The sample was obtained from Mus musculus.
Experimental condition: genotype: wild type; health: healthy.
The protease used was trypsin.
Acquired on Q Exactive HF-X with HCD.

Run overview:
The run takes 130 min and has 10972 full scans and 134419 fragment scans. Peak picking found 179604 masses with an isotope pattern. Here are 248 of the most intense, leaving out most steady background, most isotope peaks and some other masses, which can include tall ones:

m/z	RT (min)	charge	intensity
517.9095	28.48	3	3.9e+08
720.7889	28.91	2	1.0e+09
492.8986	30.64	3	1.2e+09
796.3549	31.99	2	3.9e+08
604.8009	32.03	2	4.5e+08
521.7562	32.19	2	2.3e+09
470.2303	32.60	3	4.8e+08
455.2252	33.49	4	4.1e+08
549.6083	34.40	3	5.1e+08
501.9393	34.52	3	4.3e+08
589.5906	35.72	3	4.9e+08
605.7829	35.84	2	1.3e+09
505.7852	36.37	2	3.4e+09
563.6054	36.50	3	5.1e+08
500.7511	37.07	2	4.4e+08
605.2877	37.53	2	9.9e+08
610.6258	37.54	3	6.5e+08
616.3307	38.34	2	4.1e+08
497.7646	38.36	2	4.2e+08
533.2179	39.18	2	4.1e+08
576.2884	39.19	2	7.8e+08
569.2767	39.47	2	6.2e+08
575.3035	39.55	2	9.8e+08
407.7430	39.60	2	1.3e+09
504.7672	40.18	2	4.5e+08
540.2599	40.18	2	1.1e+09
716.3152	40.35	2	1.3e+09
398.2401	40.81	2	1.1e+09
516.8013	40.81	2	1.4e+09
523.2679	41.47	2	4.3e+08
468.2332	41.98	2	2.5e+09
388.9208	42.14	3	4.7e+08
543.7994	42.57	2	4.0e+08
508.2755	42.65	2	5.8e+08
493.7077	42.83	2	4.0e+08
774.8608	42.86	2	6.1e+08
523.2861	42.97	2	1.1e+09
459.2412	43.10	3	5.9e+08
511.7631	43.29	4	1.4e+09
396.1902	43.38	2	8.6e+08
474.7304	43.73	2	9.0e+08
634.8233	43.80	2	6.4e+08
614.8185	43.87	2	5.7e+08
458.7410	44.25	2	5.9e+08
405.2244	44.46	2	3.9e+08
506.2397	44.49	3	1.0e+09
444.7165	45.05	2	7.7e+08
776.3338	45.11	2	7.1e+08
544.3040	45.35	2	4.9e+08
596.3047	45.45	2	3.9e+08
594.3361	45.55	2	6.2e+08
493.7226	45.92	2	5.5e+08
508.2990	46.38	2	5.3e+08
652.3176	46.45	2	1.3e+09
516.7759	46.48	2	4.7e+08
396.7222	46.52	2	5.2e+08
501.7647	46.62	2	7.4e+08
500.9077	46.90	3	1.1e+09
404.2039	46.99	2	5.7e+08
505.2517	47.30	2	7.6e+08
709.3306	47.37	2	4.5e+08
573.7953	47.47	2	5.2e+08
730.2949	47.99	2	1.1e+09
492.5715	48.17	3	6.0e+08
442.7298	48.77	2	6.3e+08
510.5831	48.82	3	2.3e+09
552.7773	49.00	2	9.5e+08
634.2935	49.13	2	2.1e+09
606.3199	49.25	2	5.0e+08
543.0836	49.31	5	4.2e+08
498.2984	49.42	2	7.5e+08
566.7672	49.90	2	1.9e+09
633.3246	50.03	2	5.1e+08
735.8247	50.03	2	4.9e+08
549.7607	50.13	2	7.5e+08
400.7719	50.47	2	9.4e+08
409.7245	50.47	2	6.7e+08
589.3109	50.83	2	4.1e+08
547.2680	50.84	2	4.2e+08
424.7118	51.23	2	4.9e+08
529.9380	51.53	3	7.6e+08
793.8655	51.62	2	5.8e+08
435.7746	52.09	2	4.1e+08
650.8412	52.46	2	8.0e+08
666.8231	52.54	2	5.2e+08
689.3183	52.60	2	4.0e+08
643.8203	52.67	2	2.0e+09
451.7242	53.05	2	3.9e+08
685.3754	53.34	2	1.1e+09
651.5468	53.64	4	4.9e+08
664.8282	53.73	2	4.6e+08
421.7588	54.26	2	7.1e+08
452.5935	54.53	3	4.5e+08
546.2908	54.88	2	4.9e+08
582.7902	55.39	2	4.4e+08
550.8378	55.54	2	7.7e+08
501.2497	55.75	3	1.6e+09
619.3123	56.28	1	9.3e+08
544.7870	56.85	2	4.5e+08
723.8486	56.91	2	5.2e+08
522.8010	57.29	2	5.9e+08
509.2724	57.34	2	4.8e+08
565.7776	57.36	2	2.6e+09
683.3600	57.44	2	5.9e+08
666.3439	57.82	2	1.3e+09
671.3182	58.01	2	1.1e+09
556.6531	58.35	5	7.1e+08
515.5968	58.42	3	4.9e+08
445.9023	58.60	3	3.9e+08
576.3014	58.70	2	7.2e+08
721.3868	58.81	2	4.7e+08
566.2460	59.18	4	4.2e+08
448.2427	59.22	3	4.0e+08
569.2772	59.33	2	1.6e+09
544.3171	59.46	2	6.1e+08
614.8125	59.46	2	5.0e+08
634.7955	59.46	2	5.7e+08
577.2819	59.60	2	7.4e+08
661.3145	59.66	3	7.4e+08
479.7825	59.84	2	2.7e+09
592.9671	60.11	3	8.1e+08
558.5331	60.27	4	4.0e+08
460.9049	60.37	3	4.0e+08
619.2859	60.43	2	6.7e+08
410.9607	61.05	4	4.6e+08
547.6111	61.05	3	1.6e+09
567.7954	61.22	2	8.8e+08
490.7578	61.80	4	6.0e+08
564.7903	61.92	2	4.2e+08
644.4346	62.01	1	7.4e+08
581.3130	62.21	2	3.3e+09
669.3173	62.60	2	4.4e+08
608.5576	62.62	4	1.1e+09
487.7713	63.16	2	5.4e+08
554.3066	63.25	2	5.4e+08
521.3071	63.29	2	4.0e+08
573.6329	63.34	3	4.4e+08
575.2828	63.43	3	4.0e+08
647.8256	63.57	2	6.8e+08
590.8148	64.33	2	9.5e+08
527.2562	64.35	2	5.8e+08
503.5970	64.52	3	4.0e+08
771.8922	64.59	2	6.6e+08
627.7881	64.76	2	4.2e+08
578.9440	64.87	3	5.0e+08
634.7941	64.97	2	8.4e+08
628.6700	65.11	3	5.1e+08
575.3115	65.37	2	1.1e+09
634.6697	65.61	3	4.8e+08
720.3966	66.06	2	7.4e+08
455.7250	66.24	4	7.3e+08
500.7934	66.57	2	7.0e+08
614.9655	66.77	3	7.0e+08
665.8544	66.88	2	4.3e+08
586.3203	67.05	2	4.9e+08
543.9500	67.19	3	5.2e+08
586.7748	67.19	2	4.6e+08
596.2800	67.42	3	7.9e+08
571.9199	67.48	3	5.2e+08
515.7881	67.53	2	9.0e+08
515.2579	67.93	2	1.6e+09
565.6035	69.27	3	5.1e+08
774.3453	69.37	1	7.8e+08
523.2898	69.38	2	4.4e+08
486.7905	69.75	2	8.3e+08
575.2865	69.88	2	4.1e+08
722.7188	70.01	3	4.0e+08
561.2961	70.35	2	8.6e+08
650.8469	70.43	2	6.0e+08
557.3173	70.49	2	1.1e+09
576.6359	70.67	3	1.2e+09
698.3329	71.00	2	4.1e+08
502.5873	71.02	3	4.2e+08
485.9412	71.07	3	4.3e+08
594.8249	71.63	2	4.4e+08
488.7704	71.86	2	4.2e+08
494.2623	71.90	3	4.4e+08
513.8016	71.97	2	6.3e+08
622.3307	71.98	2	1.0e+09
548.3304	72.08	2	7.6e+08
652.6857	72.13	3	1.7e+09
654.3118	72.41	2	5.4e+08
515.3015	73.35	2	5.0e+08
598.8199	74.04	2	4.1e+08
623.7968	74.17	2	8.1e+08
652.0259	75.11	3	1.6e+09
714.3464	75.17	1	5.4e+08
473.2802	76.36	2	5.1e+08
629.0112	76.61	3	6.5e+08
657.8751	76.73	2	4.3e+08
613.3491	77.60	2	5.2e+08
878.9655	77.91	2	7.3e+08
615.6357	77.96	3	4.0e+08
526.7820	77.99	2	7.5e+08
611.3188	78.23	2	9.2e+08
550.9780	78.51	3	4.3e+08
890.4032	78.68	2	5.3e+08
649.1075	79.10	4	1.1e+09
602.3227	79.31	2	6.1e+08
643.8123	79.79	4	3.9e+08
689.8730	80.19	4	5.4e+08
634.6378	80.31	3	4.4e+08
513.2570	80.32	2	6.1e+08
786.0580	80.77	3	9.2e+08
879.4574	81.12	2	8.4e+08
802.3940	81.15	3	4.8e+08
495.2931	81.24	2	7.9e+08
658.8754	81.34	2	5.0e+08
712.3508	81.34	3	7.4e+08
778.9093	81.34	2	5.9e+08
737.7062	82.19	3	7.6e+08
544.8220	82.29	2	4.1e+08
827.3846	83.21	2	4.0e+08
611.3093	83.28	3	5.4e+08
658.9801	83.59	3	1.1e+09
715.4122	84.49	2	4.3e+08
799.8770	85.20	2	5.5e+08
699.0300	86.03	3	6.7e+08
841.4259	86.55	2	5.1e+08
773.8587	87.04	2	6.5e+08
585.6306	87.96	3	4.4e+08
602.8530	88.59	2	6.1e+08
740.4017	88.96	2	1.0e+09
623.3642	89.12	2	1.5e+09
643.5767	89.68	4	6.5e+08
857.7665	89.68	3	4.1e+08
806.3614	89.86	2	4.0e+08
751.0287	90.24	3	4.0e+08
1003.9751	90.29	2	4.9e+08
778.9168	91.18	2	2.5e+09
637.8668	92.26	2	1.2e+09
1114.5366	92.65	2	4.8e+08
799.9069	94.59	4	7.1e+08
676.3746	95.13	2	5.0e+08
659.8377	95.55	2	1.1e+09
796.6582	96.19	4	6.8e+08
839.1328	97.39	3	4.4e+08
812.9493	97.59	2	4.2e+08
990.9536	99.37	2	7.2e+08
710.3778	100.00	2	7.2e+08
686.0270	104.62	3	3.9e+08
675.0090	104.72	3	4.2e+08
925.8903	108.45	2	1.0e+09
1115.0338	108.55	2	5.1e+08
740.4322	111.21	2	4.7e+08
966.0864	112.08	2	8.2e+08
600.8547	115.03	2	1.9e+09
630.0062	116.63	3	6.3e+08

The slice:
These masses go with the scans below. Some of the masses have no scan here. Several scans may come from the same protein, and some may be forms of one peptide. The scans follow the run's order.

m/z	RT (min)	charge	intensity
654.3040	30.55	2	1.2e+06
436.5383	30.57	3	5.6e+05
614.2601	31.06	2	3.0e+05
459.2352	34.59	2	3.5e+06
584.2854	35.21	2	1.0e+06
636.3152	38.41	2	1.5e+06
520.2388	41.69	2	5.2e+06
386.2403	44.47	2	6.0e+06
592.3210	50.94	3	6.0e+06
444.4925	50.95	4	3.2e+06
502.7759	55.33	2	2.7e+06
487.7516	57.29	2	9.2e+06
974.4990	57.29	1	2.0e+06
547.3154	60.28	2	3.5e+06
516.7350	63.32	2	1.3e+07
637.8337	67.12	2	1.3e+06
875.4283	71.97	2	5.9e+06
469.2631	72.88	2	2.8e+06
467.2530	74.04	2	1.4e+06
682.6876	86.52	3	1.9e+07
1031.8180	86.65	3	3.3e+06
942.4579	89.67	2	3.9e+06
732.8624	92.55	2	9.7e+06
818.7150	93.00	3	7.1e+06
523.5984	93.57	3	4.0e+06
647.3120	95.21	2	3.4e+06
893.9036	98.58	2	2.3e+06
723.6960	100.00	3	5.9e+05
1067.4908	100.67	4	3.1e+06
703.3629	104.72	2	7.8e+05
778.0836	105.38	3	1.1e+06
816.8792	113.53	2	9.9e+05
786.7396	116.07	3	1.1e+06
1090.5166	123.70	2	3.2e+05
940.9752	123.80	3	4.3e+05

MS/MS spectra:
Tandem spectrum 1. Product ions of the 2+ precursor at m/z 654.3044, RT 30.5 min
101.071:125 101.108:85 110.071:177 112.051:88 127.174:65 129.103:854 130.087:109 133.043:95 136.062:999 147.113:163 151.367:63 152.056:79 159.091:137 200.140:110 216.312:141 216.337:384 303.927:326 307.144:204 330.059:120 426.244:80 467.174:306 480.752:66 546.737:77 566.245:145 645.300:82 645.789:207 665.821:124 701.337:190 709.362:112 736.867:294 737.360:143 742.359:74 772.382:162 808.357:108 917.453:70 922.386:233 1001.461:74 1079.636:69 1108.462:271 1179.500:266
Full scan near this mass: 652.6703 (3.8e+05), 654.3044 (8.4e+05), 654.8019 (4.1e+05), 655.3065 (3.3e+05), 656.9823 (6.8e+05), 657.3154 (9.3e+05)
Possible peptides: {"KAWNNQVC(+57.02)C(+57.02)K": "confident"}
Peak assignments:
101.071  immonium Q
101.108  a1
129.103  y1-H2O
130.087  y1-NH3
133.043  immonium C(cam)
147.113  y1
159.091  immonium W
200.140  b2
307.144  y2
467.174  y3
566.245  y4
645.300  precursor-H2O++
645.789  precursor-NH3++
742.359  b6
922.386  y7
1001.461  b8
1108.462  y8
1179.500  y9

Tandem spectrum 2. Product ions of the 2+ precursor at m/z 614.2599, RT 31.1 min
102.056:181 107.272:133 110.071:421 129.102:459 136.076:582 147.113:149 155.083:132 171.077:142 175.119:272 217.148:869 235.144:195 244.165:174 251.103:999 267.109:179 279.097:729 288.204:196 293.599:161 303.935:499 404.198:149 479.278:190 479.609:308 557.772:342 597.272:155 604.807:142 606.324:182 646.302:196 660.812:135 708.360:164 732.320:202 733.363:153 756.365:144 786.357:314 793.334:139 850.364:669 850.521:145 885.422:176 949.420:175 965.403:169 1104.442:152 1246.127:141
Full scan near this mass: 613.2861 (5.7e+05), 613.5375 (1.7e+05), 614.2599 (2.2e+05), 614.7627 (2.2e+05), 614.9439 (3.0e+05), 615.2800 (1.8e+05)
Possible peptides: {"DYVGM(+15.99)QNC(+57.02)PK": "confident"}
Peak assignments:
129.102  y1-H2O
136.076  immonium Y
147.113  y1
244.165  y2
251.103  a2
279.097  b2
404.198  y3
646.302  y5
786.357  y7-CH4SO
793.334  y6
850.364  y7
885.422  y8-CH4SO
949.420  y8

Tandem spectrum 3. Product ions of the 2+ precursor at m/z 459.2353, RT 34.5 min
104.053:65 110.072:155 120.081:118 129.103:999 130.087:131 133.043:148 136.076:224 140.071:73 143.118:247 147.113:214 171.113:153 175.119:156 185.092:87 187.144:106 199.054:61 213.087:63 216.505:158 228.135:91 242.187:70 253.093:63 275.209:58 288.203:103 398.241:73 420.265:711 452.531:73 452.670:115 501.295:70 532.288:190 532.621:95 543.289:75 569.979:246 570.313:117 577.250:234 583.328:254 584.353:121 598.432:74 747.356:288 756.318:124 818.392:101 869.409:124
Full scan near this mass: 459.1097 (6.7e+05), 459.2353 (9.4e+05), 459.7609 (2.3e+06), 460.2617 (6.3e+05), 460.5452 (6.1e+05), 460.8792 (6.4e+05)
Possible peptides: {"VAGINAC(+57.02)GR": "confident"}
Peak assignments:
133.043  immonium C(cam)
143.118  a2
171.113  b2
175.119  y1
228.135  b3
577.250  y5
747.356  y7
818.392  y8

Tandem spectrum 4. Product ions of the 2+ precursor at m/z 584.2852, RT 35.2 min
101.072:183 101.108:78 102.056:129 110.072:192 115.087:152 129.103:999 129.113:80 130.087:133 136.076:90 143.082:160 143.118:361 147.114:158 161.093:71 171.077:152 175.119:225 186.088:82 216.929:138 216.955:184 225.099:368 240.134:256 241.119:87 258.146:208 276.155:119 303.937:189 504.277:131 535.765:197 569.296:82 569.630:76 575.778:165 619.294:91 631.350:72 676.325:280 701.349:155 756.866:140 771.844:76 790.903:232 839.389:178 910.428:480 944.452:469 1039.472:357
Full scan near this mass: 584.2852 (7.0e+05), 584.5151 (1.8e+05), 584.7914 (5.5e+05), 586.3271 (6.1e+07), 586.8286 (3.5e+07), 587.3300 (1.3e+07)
Possible peptides: {"KEAYGDLSER": "confident"}
Peak assignments:
101.108  a1
102.056  immonium E
129.113  immonium R
136.076  immonium Y
175.119  y1
240.134  b2-H2O
241.119  b2-NH3
258.146  b2
504.277  y4
575.778  precursor-NH3++
676.325  y6
839.389  y7
910.428  y8
1039.472  y9

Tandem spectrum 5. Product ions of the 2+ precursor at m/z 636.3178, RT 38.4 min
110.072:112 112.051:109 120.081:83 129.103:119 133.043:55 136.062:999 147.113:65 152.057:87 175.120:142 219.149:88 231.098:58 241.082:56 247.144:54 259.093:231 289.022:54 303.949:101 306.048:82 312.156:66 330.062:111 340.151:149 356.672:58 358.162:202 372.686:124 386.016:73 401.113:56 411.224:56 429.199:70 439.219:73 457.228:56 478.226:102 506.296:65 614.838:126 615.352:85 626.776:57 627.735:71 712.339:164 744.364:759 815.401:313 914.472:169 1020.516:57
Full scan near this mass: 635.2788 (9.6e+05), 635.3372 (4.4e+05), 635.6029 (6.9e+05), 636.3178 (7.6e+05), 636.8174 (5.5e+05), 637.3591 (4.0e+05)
Possible peptides: {"EEVVAPGGAGTER": "fairly confident"}
Peak assignments:
175.120  y1
231.098  a2
241.082  b2-H2O
259.093  b2
340.151  b3-H2O
358.162  b3
372.686  y8++
439.219  b4-H2O
457.228  b4
744.364  y8
815.401  y9
914.472  y10

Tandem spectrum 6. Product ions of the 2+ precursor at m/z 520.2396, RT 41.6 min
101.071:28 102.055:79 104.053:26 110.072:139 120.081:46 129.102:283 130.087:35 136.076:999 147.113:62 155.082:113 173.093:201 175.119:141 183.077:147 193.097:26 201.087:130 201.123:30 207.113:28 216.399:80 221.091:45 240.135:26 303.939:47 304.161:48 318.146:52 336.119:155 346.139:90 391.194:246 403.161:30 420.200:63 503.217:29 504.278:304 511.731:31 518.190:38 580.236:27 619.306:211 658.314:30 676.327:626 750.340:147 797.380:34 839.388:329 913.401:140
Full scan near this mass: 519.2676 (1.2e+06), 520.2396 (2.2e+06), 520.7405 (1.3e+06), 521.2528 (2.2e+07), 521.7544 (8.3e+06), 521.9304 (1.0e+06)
Relative to scan 4, this peptide measures about 128.09 Da lighter. Recurring here: that scan's y1, y4, y6 and y7.
Possible peptides: {"EAYGDLSER": "confident"}
Peak assignments:
102.055  a1
136.076  immonium Y
173.093  a2
175.119  y1
183.077  b2-H2O
193.097  internal YG-CO
201.087  b2
201.123  internal LS
221.091  internal YG
304.161  y2
336.119  internal YGD
346.139  b3-H2O
391.194  y3
403.161  b4-H2O
420.200  y7++
504.278  y4
511.731  precursor-NH3++
518.190  b5-H2O
619.306  y5
658.314  y6-H2O
676.327  y6
839.388  y7

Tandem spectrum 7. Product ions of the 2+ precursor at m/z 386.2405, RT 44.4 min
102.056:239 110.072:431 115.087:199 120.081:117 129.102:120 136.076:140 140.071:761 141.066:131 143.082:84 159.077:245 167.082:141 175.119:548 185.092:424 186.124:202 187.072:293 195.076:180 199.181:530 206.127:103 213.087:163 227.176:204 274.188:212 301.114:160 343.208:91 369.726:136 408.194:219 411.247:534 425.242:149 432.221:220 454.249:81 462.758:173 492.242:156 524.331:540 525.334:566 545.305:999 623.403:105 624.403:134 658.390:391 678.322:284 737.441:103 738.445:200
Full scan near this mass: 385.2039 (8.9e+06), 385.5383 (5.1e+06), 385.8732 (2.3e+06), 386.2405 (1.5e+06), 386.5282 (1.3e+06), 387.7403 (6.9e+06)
Possible peptides: unidentified

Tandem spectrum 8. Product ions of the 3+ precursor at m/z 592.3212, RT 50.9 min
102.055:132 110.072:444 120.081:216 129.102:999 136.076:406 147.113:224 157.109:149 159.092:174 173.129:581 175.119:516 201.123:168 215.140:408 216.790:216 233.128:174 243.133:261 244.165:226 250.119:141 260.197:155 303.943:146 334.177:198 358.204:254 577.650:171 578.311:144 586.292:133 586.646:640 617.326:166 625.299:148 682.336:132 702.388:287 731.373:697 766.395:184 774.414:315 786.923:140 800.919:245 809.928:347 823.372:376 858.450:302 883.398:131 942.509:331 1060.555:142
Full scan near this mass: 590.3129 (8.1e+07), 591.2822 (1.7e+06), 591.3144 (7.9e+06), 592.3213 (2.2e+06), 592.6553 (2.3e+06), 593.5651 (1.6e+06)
Possible peptides: {"RAPYARPNFLQNTAR": "fairly confident"}
Peak assignments:
120.081  immonium F
136.076  immonium Y
157.109  y1-H2O
175.119  y1
358.204  b6++
586.646  precursor-NH3+++
702.388  y6
774.414  y13++
800.919  b14++
809.928  y14++
1060.555  y9

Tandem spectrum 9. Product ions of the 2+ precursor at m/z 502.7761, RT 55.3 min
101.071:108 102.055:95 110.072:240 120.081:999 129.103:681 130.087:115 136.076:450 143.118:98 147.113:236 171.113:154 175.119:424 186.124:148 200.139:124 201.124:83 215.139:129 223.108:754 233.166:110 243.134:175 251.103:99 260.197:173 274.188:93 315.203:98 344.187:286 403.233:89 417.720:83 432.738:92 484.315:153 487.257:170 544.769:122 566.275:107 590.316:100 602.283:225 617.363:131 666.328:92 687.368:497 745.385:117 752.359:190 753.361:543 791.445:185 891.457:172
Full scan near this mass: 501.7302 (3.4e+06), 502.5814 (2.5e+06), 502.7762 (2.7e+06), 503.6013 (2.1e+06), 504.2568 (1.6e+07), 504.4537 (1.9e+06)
Possible peptides: {"IGFPSTSPAK": "confident"}
Peak assignments:
120.081  immonium F
129.103  y1-H2O
130.087  y1-NH3
143.118  a2
147.113  y1
171.113  b2
200.139  y2-H2O
201.124  y2-NH3
315.203  y3
344.187  y7++
417.720  y8++
590.316  y6
687.368  y7
891.457  y9

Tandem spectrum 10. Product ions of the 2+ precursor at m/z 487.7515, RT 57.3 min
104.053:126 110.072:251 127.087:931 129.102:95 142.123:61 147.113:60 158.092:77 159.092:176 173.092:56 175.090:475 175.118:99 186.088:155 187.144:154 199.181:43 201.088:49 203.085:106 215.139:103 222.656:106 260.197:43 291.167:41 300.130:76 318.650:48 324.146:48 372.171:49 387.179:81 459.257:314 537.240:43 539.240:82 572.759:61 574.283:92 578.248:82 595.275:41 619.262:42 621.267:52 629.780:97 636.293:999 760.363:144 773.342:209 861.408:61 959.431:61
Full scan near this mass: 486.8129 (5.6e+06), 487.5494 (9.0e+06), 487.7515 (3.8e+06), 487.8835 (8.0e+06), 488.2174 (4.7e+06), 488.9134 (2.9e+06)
Possible peptides: {"LTWDPASGK": "confident"}
Peak assignments:
129.102  y1-H2O
147.113  y1
159.092  immonium W
173.092  y4-NH3++
187.144  a2
215.139  b2
291.167  y3
372.171  y7-NH3++
459.257  y5
574.283  y6
760.363  y7
861.408  y8

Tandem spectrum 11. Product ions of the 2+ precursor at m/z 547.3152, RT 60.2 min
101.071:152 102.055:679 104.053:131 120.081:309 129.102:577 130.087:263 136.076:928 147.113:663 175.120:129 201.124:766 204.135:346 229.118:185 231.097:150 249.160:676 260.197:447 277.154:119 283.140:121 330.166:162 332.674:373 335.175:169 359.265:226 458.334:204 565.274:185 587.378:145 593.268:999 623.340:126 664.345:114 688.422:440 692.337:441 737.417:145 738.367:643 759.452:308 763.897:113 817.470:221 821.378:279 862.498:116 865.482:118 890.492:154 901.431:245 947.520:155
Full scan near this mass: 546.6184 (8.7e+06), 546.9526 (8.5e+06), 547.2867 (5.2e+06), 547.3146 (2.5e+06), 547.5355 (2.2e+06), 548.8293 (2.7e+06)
Possible peptides: {"RATVFLAMGK": "fairly confident"}
Peak assignments:
104.053  immonium M
120.081  immonium F
129.102  y1-H2O
130.087  y1-NH3
147.113  y1
204.135  y2
335.175  y3
688.422  b6
759.452  b7
862.498  a8
890.492  b8
947.520  b9
Further peaks fit a co-eluting peptide: SGRYEVEETEVVIK [z=3] - y2 260.197, y3 359.265, y4 458.334, y5 587.378, b5 593.268, b6 692.337, y7 817.470, b7 821.378

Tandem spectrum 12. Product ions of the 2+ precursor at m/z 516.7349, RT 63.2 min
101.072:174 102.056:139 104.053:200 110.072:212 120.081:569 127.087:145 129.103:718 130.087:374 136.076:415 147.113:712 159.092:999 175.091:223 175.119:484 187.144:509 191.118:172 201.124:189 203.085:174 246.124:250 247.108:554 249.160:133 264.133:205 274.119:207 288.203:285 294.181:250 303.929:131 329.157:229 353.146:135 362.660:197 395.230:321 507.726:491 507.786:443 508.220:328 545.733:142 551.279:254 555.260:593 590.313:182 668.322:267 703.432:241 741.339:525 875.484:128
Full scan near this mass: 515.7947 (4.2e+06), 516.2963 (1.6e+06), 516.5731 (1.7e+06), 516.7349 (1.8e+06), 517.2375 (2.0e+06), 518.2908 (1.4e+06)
Possible peptides: {"QYWC(+57.02)TFK": "confident"}
Peak assignments:
101.072  a1
120.081  immonium F
129.103  y1-H2O
130.087  y1-NH3
136.076  immonium Y
147.113  y1
159.092  immonium W
264.133  a2
274.119  b2-H2O
294.181  y2
362.660  y5-NH3++
395.230  y3
507.726  precursor-H2O++
508.220  precursor-NH3++
555.260  y4
741.339  y5

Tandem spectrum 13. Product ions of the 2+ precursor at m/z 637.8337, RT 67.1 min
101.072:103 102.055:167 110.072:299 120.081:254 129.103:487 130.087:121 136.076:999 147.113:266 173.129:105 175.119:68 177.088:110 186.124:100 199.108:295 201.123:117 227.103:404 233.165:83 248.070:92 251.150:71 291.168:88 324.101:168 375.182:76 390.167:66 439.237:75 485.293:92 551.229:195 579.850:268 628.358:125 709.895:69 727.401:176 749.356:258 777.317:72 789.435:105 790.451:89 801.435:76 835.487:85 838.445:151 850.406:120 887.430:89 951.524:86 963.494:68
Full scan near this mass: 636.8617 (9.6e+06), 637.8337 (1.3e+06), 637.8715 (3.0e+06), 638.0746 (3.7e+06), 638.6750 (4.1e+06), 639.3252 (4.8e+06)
Possible peptides: {"SC(+57.02)LLHQFIEK": "fairly confident"}
Peak assignments:
101.072  immonium Q
102.055  immonium E
110.072  immonium H
120.081  immonium F
129.103  y1-H2O
130.087  y1-NH3
147.113  y1
248.070  b2
801.435  y6

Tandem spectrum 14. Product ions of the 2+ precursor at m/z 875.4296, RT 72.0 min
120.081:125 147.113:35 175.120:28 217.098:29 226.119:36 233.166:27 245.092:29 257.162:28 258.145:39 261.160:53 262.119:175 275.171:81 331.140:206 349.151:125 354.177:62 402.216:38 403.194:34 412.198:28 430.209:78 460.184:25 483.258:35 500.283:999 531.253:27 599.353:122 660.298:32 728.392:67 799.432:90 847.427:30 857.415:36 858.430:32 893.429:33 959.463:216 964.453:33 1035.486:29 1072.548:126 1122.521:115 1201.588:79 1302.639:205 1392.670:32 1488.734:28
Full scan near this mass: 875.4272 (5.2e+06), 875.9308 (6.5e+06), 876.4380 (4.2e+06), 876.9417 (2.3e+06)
Possible peptides: {"FNSVTELC(+57.02)AEVPQQK": "confident"}
Peak assignments:
120.081  immonium F
147.113  y1
226.119  internal PQ
245.092  b2-NH3
257.162  y2-H2O
258.145  y2-NH3
262.119  b2
275.171  y2
331.140  b3-H2O
349.151  b3
354.177  internal PQQ
430.209  b4-H2O
460.184  internal C(+57.02)AEV
483.258  y4-NH3
500.283  y4
531.253  b5-H2O
599.353  y5
660.298  b6-H2O
728.392  y6
799.432  y7
959.463  y8
1072.548  y9
1201.588  y10
1302.639  y11
1488.734  y13

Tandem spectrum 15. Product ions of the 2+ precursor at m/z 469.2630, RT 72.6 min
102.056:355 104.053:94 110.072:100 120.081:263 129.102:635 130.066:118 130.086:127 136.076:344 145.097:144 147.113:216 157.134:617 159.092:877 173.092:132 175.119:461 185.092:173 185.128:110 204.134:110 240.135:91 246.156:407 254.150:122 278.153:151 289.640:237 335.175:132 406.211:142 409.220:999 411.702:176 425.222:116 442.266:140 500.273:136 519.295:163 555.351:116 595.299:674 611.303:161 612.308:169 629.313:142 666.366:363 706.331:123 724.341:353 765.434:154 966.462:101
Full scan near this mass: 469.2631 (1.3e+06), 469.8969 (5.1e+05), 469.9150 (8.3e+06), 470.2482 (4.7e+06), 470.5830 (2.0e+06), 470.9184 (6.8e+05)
Compared with scan 11, this peptide measures about 156.10 Da lighter. Shared peaks include that scan's y1, y2 and y3.
Possible peptides: {"ATVFLAMGK": "confident"}
Peak assignments:
104.053  immonium M
120.081  immonium F
129.102  y1-H2O
130.086  y1-NH3
145.097  a2
147.113  y1
173.092  b2
204.134  y2
254.150  b3-H2O
335.175  y3
406.211  y4
519.295  y5
666.366  y6
765.434  y7
Further peaks fit a co-eluting peptide: AIKELEEWYAR [z=3] - y1 175.119, b2 185.128, y2 246.156, y3 409.220, b4 442.266, b5 555.351, y4 595.299, y5 724.341, y7 966.462

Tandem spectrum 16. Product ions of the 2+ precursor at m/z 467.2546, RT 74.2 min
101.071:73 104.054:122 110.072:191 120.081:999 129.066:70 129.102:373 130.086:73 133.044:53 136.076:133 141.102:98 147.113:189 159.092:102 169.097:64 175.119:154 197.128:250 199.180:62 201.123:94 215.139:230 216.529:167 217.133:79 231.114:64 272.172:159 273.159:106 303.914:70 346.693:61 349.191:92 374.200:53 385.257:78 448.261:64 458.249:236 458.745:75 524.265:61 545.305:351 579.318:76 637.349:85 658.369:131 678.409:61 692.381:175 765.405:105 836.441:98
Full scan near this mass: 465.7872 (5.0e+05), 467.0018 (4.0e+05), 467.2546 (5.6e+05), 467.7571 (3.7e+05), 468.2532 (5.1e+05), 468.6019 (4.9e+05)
Possible peptides: {"PAQLAFMR": "fairly confident"}
Peak assignments:
101.071  immonium Q
104.054  immonium M
120.081  immonium F
141.102  a2
169.097  b2
175.119  y1
458.249  precursor-H2O++
524.265  y4
637.349  y5
765.405  y6
836.441  y7

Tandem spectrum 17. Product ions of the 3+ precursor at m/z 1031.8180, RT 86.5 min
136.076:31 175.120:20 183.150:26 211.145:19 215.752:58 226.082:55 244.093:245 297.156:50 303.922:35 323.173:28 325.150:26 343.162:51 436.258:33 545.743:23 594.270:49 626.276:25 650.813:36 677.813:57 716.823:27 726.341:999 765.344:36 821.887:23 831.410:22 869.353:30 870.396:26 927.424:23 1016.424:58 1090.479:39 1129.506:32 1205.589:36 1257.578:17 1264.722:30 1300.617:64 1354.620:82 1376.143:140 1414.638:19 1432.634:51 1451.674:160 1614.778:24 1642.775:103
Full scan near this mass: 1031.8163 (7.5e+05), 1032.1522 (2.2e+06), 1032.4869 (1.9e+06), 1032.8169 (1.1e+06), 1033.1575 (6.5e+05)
Possible peptides: {"ENVPEDSRPSTGYPLPPQIFNEC(+57.02)QYR": "confident"}
Peak assignments:
136.076  immonium Y
175.120  y1
183.150  internal PL-CO
211.145  internal PL
226.082  b2-H2O
244.093  b2
323.173  internal PPQ
325.150  b3-H2O
343.162  b3
436.258  internal LPPQ
626.276  y4
677.813  y10++
716.823  b13++
726.341  y11++
765.344  b14++
821.887  b15++
831.410  y13++
869.353  y6
927.424  b8
1016.424  y7
1129.506  y8
1205.589  y20++
1257.578  y9
1354.620  y10
1376.143  y23++
1414.638  b13-H2O
1432.634  b13
1451.674  y11
1614.778  a15
1642.775  b15

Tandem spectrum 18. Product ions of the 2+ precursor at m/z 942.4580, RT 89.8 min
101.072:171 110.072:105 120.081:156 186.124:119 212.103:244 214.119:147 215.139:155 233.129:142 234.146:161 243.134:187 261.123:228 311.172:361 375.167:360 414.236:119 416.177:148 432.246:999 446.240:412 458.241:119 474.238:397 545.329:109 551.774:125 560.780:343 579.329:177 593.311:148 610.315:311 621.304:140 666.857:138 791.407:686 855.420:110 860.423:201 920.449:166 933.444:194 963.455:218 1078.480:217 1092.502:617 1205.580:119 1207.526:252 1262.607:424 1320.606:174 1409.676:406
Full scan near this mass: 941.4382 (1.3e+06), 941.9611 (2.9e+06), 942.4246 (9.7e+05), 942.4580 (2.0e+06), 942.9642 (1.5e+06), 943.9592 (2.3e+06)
Possible peptides: {"YPNVFGIGDC(+57.02)TNLPTSK isolated at M+1": "fairly confident"}
Peak assignments:
120.081  immonium F
186.124  internal NV-CO
212.103  internal PN
214.119  internal NV
233.129  a2
234.146  y2
261.123  b2
311.172  internal PNV
375.167  b3
414.236  y4-H2O
432.246  y4
446.240  a4
458.241  internal PNVF
474.238  b4
545.329  y5
593.311  a5
621.304  b5
791.407  b7
860.423  y16++
920.449  y8
933.444  precursor-NH3++
963.455  b9
1092.502  y10
1205.580  y11
1207.526  b11-NH3
1262.607  y12
1409.676  y13

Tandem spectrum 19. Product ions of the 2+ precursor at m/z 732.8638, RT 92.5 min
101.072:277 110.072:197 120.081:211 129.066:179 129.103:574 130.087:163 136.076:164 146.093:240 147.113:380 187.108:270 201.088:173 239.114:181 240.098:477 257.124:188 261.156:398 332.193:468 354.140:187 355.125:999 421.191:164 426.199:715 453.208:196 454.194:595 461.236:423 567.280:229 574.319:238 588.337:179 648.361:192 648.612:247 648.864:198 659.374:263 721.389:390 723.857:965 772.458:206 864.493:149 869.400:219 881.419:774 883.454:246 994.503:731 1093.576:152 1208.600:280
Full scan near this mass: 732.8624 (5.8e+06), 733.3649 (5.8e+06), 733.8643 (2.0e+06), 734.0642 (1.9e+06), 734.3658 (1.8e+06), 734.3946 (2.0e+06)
Possible peptides: {"QQDVLC(+57.02)FLEANK": "confident"}
Peak assignments:
101.072  a1
120.081  immonium F
129.103  y1-H2O
130.087  y1-NH3
147.113  y1
201.088  internal EA
239.114  b2-H2O
240.098  b2-NH3
257.124  b2
261.156  y2
332.193  y3
354.140  b3-H2O
355.125  b3-NH3
421.191  internal LC(+57.02)F
453.208  b4-H2O
454.194  b4-NH3
461.236  y4
567.280  b5-NH3
574.319  y5
721.389  y6
723.857  precursor-H2O++
881.419  y7
994.503  y8
1093.576  y9
1208.600  y10

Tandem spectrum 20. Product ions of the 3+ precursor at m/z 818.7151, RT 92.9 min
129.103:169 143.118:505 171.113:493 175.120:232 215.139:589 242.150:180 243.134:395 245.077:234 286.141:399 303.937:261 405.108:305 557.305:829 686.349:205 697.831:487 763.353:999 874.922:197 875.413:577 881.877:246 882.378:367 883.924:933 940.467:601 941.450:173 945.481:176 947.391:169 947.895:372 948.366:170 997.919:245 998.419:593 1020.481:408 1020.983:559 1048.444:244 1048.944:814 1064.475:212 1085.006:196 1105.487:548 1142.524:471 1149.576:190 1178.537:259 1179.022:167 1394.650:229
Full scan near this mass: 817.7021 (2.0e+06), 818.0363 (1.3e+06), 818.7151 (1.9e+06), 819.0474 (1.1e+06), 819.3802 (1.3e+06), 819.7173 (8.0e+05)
Possible peptides: {"VADEC(+57.02)IQIMGGMGFMKEPGVER": "confident"}
Peak assignments:
143.118  a2
171.113  b2
175.120  y1
242.150  internal IQ
245.077  internal DE
286.141  b3
405.108  internal DEC(+57.02)
557.305  y5
686.349  y6
697.831  y13++
763.353  y14++
874.922  y16-H2O++
875.413  y16-NH3++
883.924  y16++
940.467  y17++
945.481  y8
1020.481  y18++
1020.983  y18++ M+1
1085.006  y19++
1142.524  y20++
1149.576  y10
1394.650  y13

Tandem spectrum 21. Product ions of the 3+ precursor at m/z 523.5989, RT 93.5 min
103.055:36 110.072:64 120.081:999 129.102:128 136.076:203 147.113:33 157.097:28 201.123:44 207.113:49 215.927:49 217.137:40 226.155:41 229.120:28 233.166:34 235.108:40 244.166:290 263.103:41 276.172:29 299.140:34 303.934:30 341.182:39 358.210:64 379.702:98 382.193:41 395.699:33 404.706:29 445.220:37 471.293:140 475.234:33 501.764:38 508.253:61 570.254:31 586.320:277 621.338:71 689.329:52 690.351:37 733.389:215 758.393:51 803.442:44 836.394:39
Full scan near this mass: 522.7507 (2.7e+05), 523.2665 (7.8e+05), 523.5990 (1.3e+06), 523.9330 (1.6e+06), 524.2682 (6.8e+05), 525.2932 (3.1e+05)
Possible peptides: {"FKYYSFFDLNPK": "confident"}
Peak assignments:
120.081  immonium F
129.102  y1-H2O
136.076  immonium Y
147.113  y1
201.123  internal DL-CO
207.113  internal SF-CO
226.155  y2-H2O
229.120  internal DL
235.108  internal SF
244.166  y2
263.103  internal FD
276.172  b2
341.182  y3-NH3
358.210  y3
471.293  y4
586.320  y5
689.329  b5
733.389  y6
836.394  b6

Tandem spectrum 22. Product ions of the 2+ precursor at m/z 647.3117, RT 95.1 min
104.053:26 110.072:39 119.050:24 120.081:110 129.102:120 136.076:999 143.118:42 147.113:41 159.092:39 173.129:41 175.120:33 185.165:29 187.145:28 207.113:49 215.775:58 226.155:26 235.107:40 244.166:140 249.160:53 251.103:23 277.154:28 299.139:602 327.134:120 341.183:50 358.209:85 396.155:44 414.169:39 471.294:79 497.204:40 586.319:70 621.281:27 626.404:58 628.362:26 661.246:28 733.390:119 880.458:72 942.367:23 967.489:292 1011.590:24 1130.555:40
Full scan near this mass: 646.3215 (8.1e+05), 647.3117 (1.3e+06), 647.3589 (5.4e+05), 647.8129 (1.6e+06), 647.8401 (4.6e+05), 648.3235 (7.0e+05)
Compared with scan 21, the neutral mass is about 275.17 Da lighter. Shared peaks include scan 21's y1, y2, y3, y4, y5 and y6. Moved by the same mass: that scan's b5 to 414.169 (b3 here).
Possible peptides: {"YYSFFDLNPK": "confident"}
Peak assignments:
120.081  immonium F
129.102  y1-H2O
136.076  immonium Y
147.113  y1
207.113  internal SF-CO
226.155  y2-H2O
235.107  internal SF
244.166  y2
251.103  internal YS
299.139  a2
327.134  b2
341.183  y3-NH3
358.209  y3
396.155  b3-H2O
414.169  b3
471.294  y4
497.204  internal SFFD
586.319  y5
733.390  y6
880.458  y7
967.489  y8
1130.555  y9

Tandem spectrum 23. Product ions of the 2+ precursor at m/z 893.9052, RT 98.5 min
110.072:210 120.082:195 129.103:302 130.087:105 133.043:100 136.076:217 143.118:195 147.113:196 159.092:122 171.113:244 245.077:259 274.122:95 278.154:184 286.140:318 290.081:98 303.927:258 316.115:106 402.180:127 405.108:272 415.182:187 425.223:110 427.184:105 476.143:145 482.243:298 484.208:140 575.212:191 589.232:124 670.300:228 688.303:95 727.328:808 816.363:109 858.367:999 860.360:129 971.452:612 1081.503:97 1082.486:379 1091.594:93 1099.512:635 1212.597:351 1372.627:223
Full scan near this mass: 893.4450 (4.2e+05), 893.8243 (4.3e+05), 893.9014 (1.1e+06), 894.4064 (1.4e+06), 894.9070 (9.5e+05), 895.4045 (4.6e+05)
Relative to scan 20, the neutral mass is about 667.33 Da lighter. The peaks in common include that scan's b2 and b3. Moved by the same mass: scan 20's y8 to 278.154 (y2 here), y10 to 482.243 (y4 here), y13 to 727.328 (y7 here).
Possible peptides: {"VADEC(+57.02)IQIMGGMGFMK": "confident"}
Peak assignments:
120.082  immonium F
129.103  y1-H2O
130.087  y1-NH3
133.043  immonium C(cam)
143.118  a2
147.113  y1
171.113  b2
245.077  internal DE
274.122  internal C(+57.02)I
278.154  y2
286.140  b3
290.081  internal EC(+57.02)
316.115  internal ADE
402.180  internal C(+57.02)IQ
405.108  internal DEC(+57.02)
415.182  b4
425.223  y3
476.143  internal ADEC(+57.02)
482.243  y4
575.212  b5
670.300  y6
688.303  b6
727.328  y7
816.363  b7
858.367  y8
971.452  y9
1082.486  y10-NH3
1099.512  y10
1212.597  y11
1372.627  y12

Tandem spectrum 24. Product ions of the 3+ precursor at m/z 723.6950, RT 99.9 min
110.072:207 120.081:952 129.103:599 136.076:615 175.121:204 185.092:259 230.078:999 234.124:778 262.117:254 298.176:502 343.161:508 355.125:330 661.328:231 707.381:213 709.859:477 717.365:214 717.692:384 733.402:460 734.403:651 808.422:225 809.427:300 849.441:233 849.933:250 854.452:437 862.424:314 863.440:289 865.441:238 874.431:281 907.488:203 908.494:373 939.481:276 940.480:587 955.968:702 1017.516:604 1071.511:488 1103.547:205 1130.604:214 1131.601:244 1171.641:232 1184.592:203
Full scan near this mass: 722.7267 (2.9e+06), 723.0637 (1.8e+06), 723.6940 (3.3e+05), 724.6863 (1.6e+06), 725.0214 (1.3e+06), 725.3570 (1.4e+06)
Possible peptides: {"QQDVLC(+57.02)FLEANKIGFEEK isolated at M+1": "tentative"}
Peak assignments:
120.081  immonium F
129.103  y1-H2O
355.125  b3-NH3
717.365  precursor-H2O+++
717.692  precursor-NH3+++
849.441  y14++

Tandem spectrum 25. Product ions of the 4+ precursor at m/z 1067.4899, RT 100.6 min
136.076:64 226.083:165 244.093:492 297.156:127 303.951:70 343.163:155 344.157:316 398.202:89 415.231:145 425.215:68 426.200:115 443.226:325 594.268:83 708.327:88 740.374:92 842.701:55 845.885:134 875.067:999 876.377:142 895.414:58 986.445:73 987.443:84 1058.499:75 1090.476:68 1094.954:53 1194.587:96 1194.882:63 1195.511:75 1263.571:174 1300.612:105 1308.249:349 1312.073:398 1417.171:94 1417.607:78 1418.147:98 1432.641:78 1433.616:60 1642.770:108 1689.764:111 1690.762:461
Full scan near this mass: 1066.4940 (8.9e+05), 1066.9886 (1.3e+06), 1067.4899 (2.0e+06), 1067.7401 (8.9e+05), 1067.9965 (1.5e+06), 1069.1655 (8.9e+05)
Possible peptides: {"ENVPEDSRPSTGYPLPPQIFNEC(+57.02)QYRGDYDAFFEAR isolated at M+2": "tentative"}
Peak assignments:
136.076  immonium Y
226.083  b2-H2O
244.093  b2
343.163  b3
740.374  y6
842.701  y20+++
875.067  y21+++
1195.511  b11-NH3
1263.571  y20++
1308.249  y33+++
1312.073  y21++
1417.171  y23++
1432.641  b13
1642.770  b15

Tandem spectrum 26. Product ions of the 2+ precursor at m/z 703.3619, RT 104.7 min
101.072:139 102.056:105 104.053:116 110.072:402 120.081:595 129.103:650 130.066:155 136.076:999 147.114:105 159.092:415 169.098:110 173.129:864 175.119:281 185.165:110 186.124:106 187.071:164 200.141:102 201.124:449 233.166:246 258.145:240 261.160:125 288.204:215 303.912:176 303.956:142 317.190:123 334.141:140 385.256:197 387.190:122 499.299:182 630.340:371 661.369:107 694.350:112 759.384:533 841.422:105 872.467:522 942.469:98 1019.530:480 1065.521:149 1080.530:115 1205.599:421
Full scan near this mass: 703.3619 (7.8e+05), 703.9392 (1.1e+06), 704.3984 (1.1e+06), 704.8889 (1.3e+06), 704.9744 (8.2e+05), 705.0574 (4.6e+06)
Possible peptides: {"SLGEFLEMNPLR": "confident"}
Peak assignments:
102.056  immonium E
104.053  immonium M
120.081  immonium F
173.129  a2
175.119  y1
187.071  internal GE
201.124  b2
233.166  internal FL-CO
258.145  b3
261.160  internal FL
288.204  y2
334.141  internal GEF
385.256  y3
387.190  b4
499.299  y4
630.340  y5
694.350  precursor-H2O++
759.384  y6
872.467  y7
1019.530  y8
1205.599  y10

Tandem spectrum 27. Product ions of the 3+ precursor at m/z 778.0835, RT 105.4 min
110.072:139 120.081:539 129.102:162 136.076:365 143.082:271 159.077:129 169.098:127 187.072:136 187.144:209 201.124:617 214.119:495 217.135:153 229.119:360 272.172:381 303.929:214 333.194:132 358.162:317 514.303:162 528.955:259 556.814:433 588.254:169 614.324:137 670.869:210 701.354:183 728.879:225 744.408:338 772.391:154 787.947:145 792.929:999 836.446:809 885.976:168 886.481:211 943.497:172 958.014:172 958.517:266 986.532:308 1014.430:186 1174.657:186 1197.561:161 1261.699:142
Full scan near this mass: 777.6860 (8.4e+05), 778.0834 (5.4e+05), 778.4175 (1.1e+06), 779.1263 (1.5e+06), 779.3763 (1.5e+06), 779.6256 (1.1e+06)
Possible peptides: {"AAAFGPDQSLLSPVHVLDLEPR": "fairly confident"}
Peak assignments:
110.072  immonium H
120.081  immonium F
143.082  b2
214.119  b3
272.172  y2
358.162  internal DLE
514.303  y4
787.947  y14++
958.014  y17++
958.517  y17++ M+1
986.532  y18++
1174.657  y10
1261.699  y11

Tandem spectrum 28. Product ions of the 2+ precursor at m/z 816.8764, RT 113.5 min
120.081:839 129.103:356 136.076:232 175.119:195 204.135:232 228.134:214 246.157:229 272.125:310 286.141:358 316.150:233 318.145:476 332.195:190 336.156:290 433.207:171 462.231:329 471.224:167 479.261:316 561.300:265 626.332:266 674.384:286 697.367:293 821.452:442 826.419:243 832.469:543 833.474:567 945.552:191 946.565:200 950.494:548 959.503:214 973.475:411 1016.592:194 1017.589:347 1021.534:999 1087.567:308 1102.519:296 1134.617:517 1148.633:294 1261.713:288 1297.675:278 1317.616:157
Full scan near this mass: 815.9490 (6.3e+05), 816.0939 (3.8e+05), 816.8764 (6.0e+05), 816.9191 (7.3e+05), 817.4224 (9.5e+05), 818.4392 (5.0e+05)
Possible peptides: {"SDLSQEFEAFFQGK": "fairly confident"}
Peak assignments:
120.081  immonium F
129.103  y1-H2O
204.135  y2
316.150  b3
332.195  y3
462.231  y4-NH3
479.261  y4
626.332  y5
697.367  y6
826.419  y7
973.475  y8
1102.519  y9
1317.616  y11
Further peaks fit a co-eluting peptide: TSFYLAEFLVSEAR [z=2] - y1 175.119, y2 246.157, b3 336.156, y5 561.300, y6 674.384, y7 821.452, y8 950.494, y9 1021.534, y10 1134.617, y11 1297.675

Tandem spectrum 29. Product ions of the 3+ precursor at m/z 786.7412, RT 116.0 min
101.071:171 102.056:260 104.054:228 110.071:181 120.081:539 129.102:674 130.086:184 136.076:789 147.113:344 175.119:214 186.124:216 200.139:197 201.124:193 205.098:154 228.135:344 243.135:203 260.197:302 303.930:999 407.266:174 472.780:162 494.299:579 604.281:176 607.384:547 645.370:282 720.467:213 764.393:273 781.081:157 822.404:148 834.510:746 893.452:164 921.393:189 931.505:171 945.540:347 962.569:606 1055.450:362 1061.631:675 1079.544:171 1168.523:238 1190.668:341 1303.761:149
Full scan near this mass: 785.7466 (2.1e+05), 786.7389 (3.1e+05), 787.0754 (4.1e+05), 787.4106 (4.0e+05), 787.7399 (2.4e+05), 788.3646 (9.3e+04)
Possible peptides: {"GKTMADSSYNLEVQNILSFLK": "confident"}
Peak assignments:
101.071  immonium Q
102.056  immonium E
104.054  immonium M
120.081  immonium F
129.102  y1-H2O
130.086  y1-NH3
136.076  immonium Y
147.113  y1
186.124  b2
200.139  internal NL-CO
201.124  internal LS
228.135  internal NL
243.135  internal LE
260.197  y2
407.266  y3
472.780  y8-H2O++
494.299  y4
604.281  b6
607.384  y5
720.467  y6
834.510  y7
945.540  y8-NH3
962.569  y8
1055.450  b10
1061.631  y9
1168.523  b11
1190.668  y10
1303.761  y11

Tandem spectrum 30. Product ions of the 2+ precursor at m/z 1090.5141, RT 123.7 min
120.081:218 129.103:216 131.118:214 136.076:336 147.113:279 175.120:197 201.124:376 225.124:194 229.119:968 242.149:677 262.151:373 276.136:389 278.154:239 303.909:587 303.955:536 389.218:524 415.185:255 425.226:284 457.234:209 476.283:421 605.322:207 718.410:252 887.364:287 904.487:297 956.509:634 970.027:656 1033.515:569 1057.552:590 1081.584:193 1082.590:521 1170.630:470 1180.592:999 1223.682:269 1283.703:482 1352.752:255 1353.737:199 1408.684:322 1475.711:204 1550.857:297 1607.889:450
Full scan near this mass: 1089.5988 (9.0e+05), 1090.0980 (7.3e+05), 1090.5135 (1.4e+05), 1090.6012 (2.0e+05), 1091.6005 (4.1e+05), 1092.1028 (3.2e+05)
Possible peptides: {"VELDADEDIFEDALETISR": "confident"}
Peak assignments:
120.081  immonium F
175.120  y1
201.124  a2
229.119  b2
262.151  y2
415.185  internal LDAD
457.234  b4
476.283  y4
605.322  y5
718.410  y6
887.364  b8
904.487  y8
1033.515  y9
1180.592  y10
1408.684  y12

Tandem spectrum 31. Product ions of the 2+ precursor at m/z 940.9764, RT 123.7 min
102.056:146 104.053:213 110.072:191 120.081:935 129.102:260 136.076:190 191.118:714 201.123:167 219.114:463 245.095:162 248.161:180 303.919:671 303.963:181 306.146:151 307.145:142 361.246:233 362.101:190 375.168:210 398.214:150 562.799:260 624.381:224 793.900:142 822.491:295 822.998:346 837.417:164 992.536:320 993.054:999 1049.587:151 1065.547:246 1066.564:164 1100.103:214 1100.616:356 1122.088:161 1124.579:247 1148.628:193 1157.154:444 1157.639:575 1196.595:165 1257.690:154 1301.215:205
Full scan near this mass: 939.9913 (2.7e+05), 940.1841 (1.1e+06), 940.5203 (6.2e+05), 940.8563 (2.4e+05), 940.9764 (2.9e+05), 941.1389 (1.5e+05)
Possible peptides: no confident match

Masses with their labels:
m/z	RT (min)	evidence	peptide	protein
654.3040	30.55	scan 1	KAWNNQVC(+57.02)C(+57.02)K	Hcfc1
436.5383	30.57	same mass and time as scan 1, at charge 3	KAWNNQVC(+57.02)C(+57.02)K	Hcfc1
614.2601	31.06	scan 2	DYVGM(+15.99)QNC(+57.02)PK	Galnt4
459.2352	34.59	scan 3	VAGINAC(+57.02)GR	Hcfc1
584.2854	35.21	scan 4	KEAYGDLSER	Galnt4
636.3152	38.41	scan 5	EEVVAPGGAGTER	Fam83h
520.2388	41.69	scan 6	EAYGDLSER	Galnt4
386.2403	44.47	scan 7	unlabelled	-
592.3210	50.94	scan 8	RAPYARPNFLQNTAR	Galnt4
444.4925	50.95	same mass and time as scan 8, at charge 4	RAPYARPNFLQNTAR	Galnt4
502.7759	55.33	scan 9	IGFPSTSPAK	Clip2
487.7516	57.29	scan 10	LTWDPASGK	Col14a1
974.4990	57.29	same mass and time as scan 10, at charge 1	LTWDPASGK	Col14a1
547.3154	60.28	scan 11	RATVFLAMGK	Dnajc3
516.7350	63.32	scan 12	QYWC(+57.02)TFK	Fermt2
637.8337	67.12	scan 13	SC(+57.02)LLHQFIEK	Rab4a
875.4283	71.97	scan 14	FNSVTELC(+57.02)AEVPQQK	Galnt4
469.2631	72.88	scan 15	ATVFLAMGK	Dnajc3
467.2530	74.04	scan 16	PAQLAFMR	Hcfc1
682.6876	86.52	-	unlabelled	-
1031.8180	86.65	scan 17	ENVPEDSRPSTGYPLPPQIFNEC(+57.02)QYR	Sh3bgrl
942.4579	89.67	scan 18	YPNVFGIGDC(+57.02)TNLPTSK isolated at M+1	Sqor
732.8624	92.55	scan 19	QQDVLC(+57.02)FLEANK	Sh3bgrl
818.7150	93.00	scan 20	VADEC(+57.02)IQIMGGMGFMKEPGVER	Acadvl
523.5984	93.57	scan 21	FKYYSFFDLNPK	Fermt2
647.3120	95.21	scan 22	YYSFFDLNPK	Fermt2
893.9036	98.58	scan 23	VADEC(+57.02)IQIMGGMGFMK	Acadvl
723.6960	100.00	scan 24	QQDVLC(+57.02)FLEANKIGFEEK isolated at M+1 (uncertain)	Sh3bgrl, if the peptide is right
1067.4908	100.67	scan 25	ENVPEDSRPSTGYPLPPQIFNEC(+57.02)QYRGDYDAFFEAR isolated at M+2 (uncertain)	Sh3bgrl, if the peptide is right
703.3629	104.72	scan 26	SLGEFLEMNPLR	Nlrc4
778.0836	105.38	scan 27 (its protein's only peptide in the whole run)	AAAFGPDQSLLSPVHVLDLEPR	Alkbh7 (rests on one peptide)
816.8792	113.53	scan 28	SDLSQEFEAFFQGK	Nlrc4
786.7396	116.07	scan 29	GKTMADSSYNLEVQNILSFLK	Fermt2
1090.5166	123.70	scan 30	VELDADEDIFEDALETISR	Ttc39b
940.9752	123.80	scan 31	unlabelled	-

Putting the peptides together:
- Scans 1, 3 and 16: 3 peptides of Host cell factor 1 (Hcfc1, Q61191). These scans cover residues 345-354, 1876-1884 and 1953-1960 of its 2045 residues.
- Scans 2, 4, 6, 8 and 14: 5 peptides of Polypeptide N-acetylgalactosaminyltransferase 4 (Galnt4, O08832). These scans cover residues 367-381, 403-412 and 496-520 of its 578 residues.
- Scans 11 and 15: 2 peptides of DnaJ homolog subfamily C member 3 (Dnajc3, Q91YW3). These scans cover residues 77-86 of its 504 residues.
- Scans 12, 21, 22 and 29: 4 peptides of Fermitin family homolog 2 (Fermt2, Q8CIB5). These scans cover residues 274-285, 394-400 and 477-497 of its 680 residues.
- Scans 17 and 19: 2 peptides of Adapter Sh3bgrl (Sh3bgrl, Q9JJU8). These scans cover residues 20-31 and 51-76 of its 114 residues. Scans 24 and 25 may belong here too.
- Scans 20 and 23: 2 peptides of Very long-chain specific acyl-CoA dehydrogenase, mitochondrial (Acadvl, P50544). These scans cover residues 430-451 of its 656 residues.
- Scans 26 and 28: 2 peptides of NLR family CARD domain-containing protein 4 (Nlrc4, Q3UP24). These scans cover residues 569-582 and 926-937 of its 1024 residues.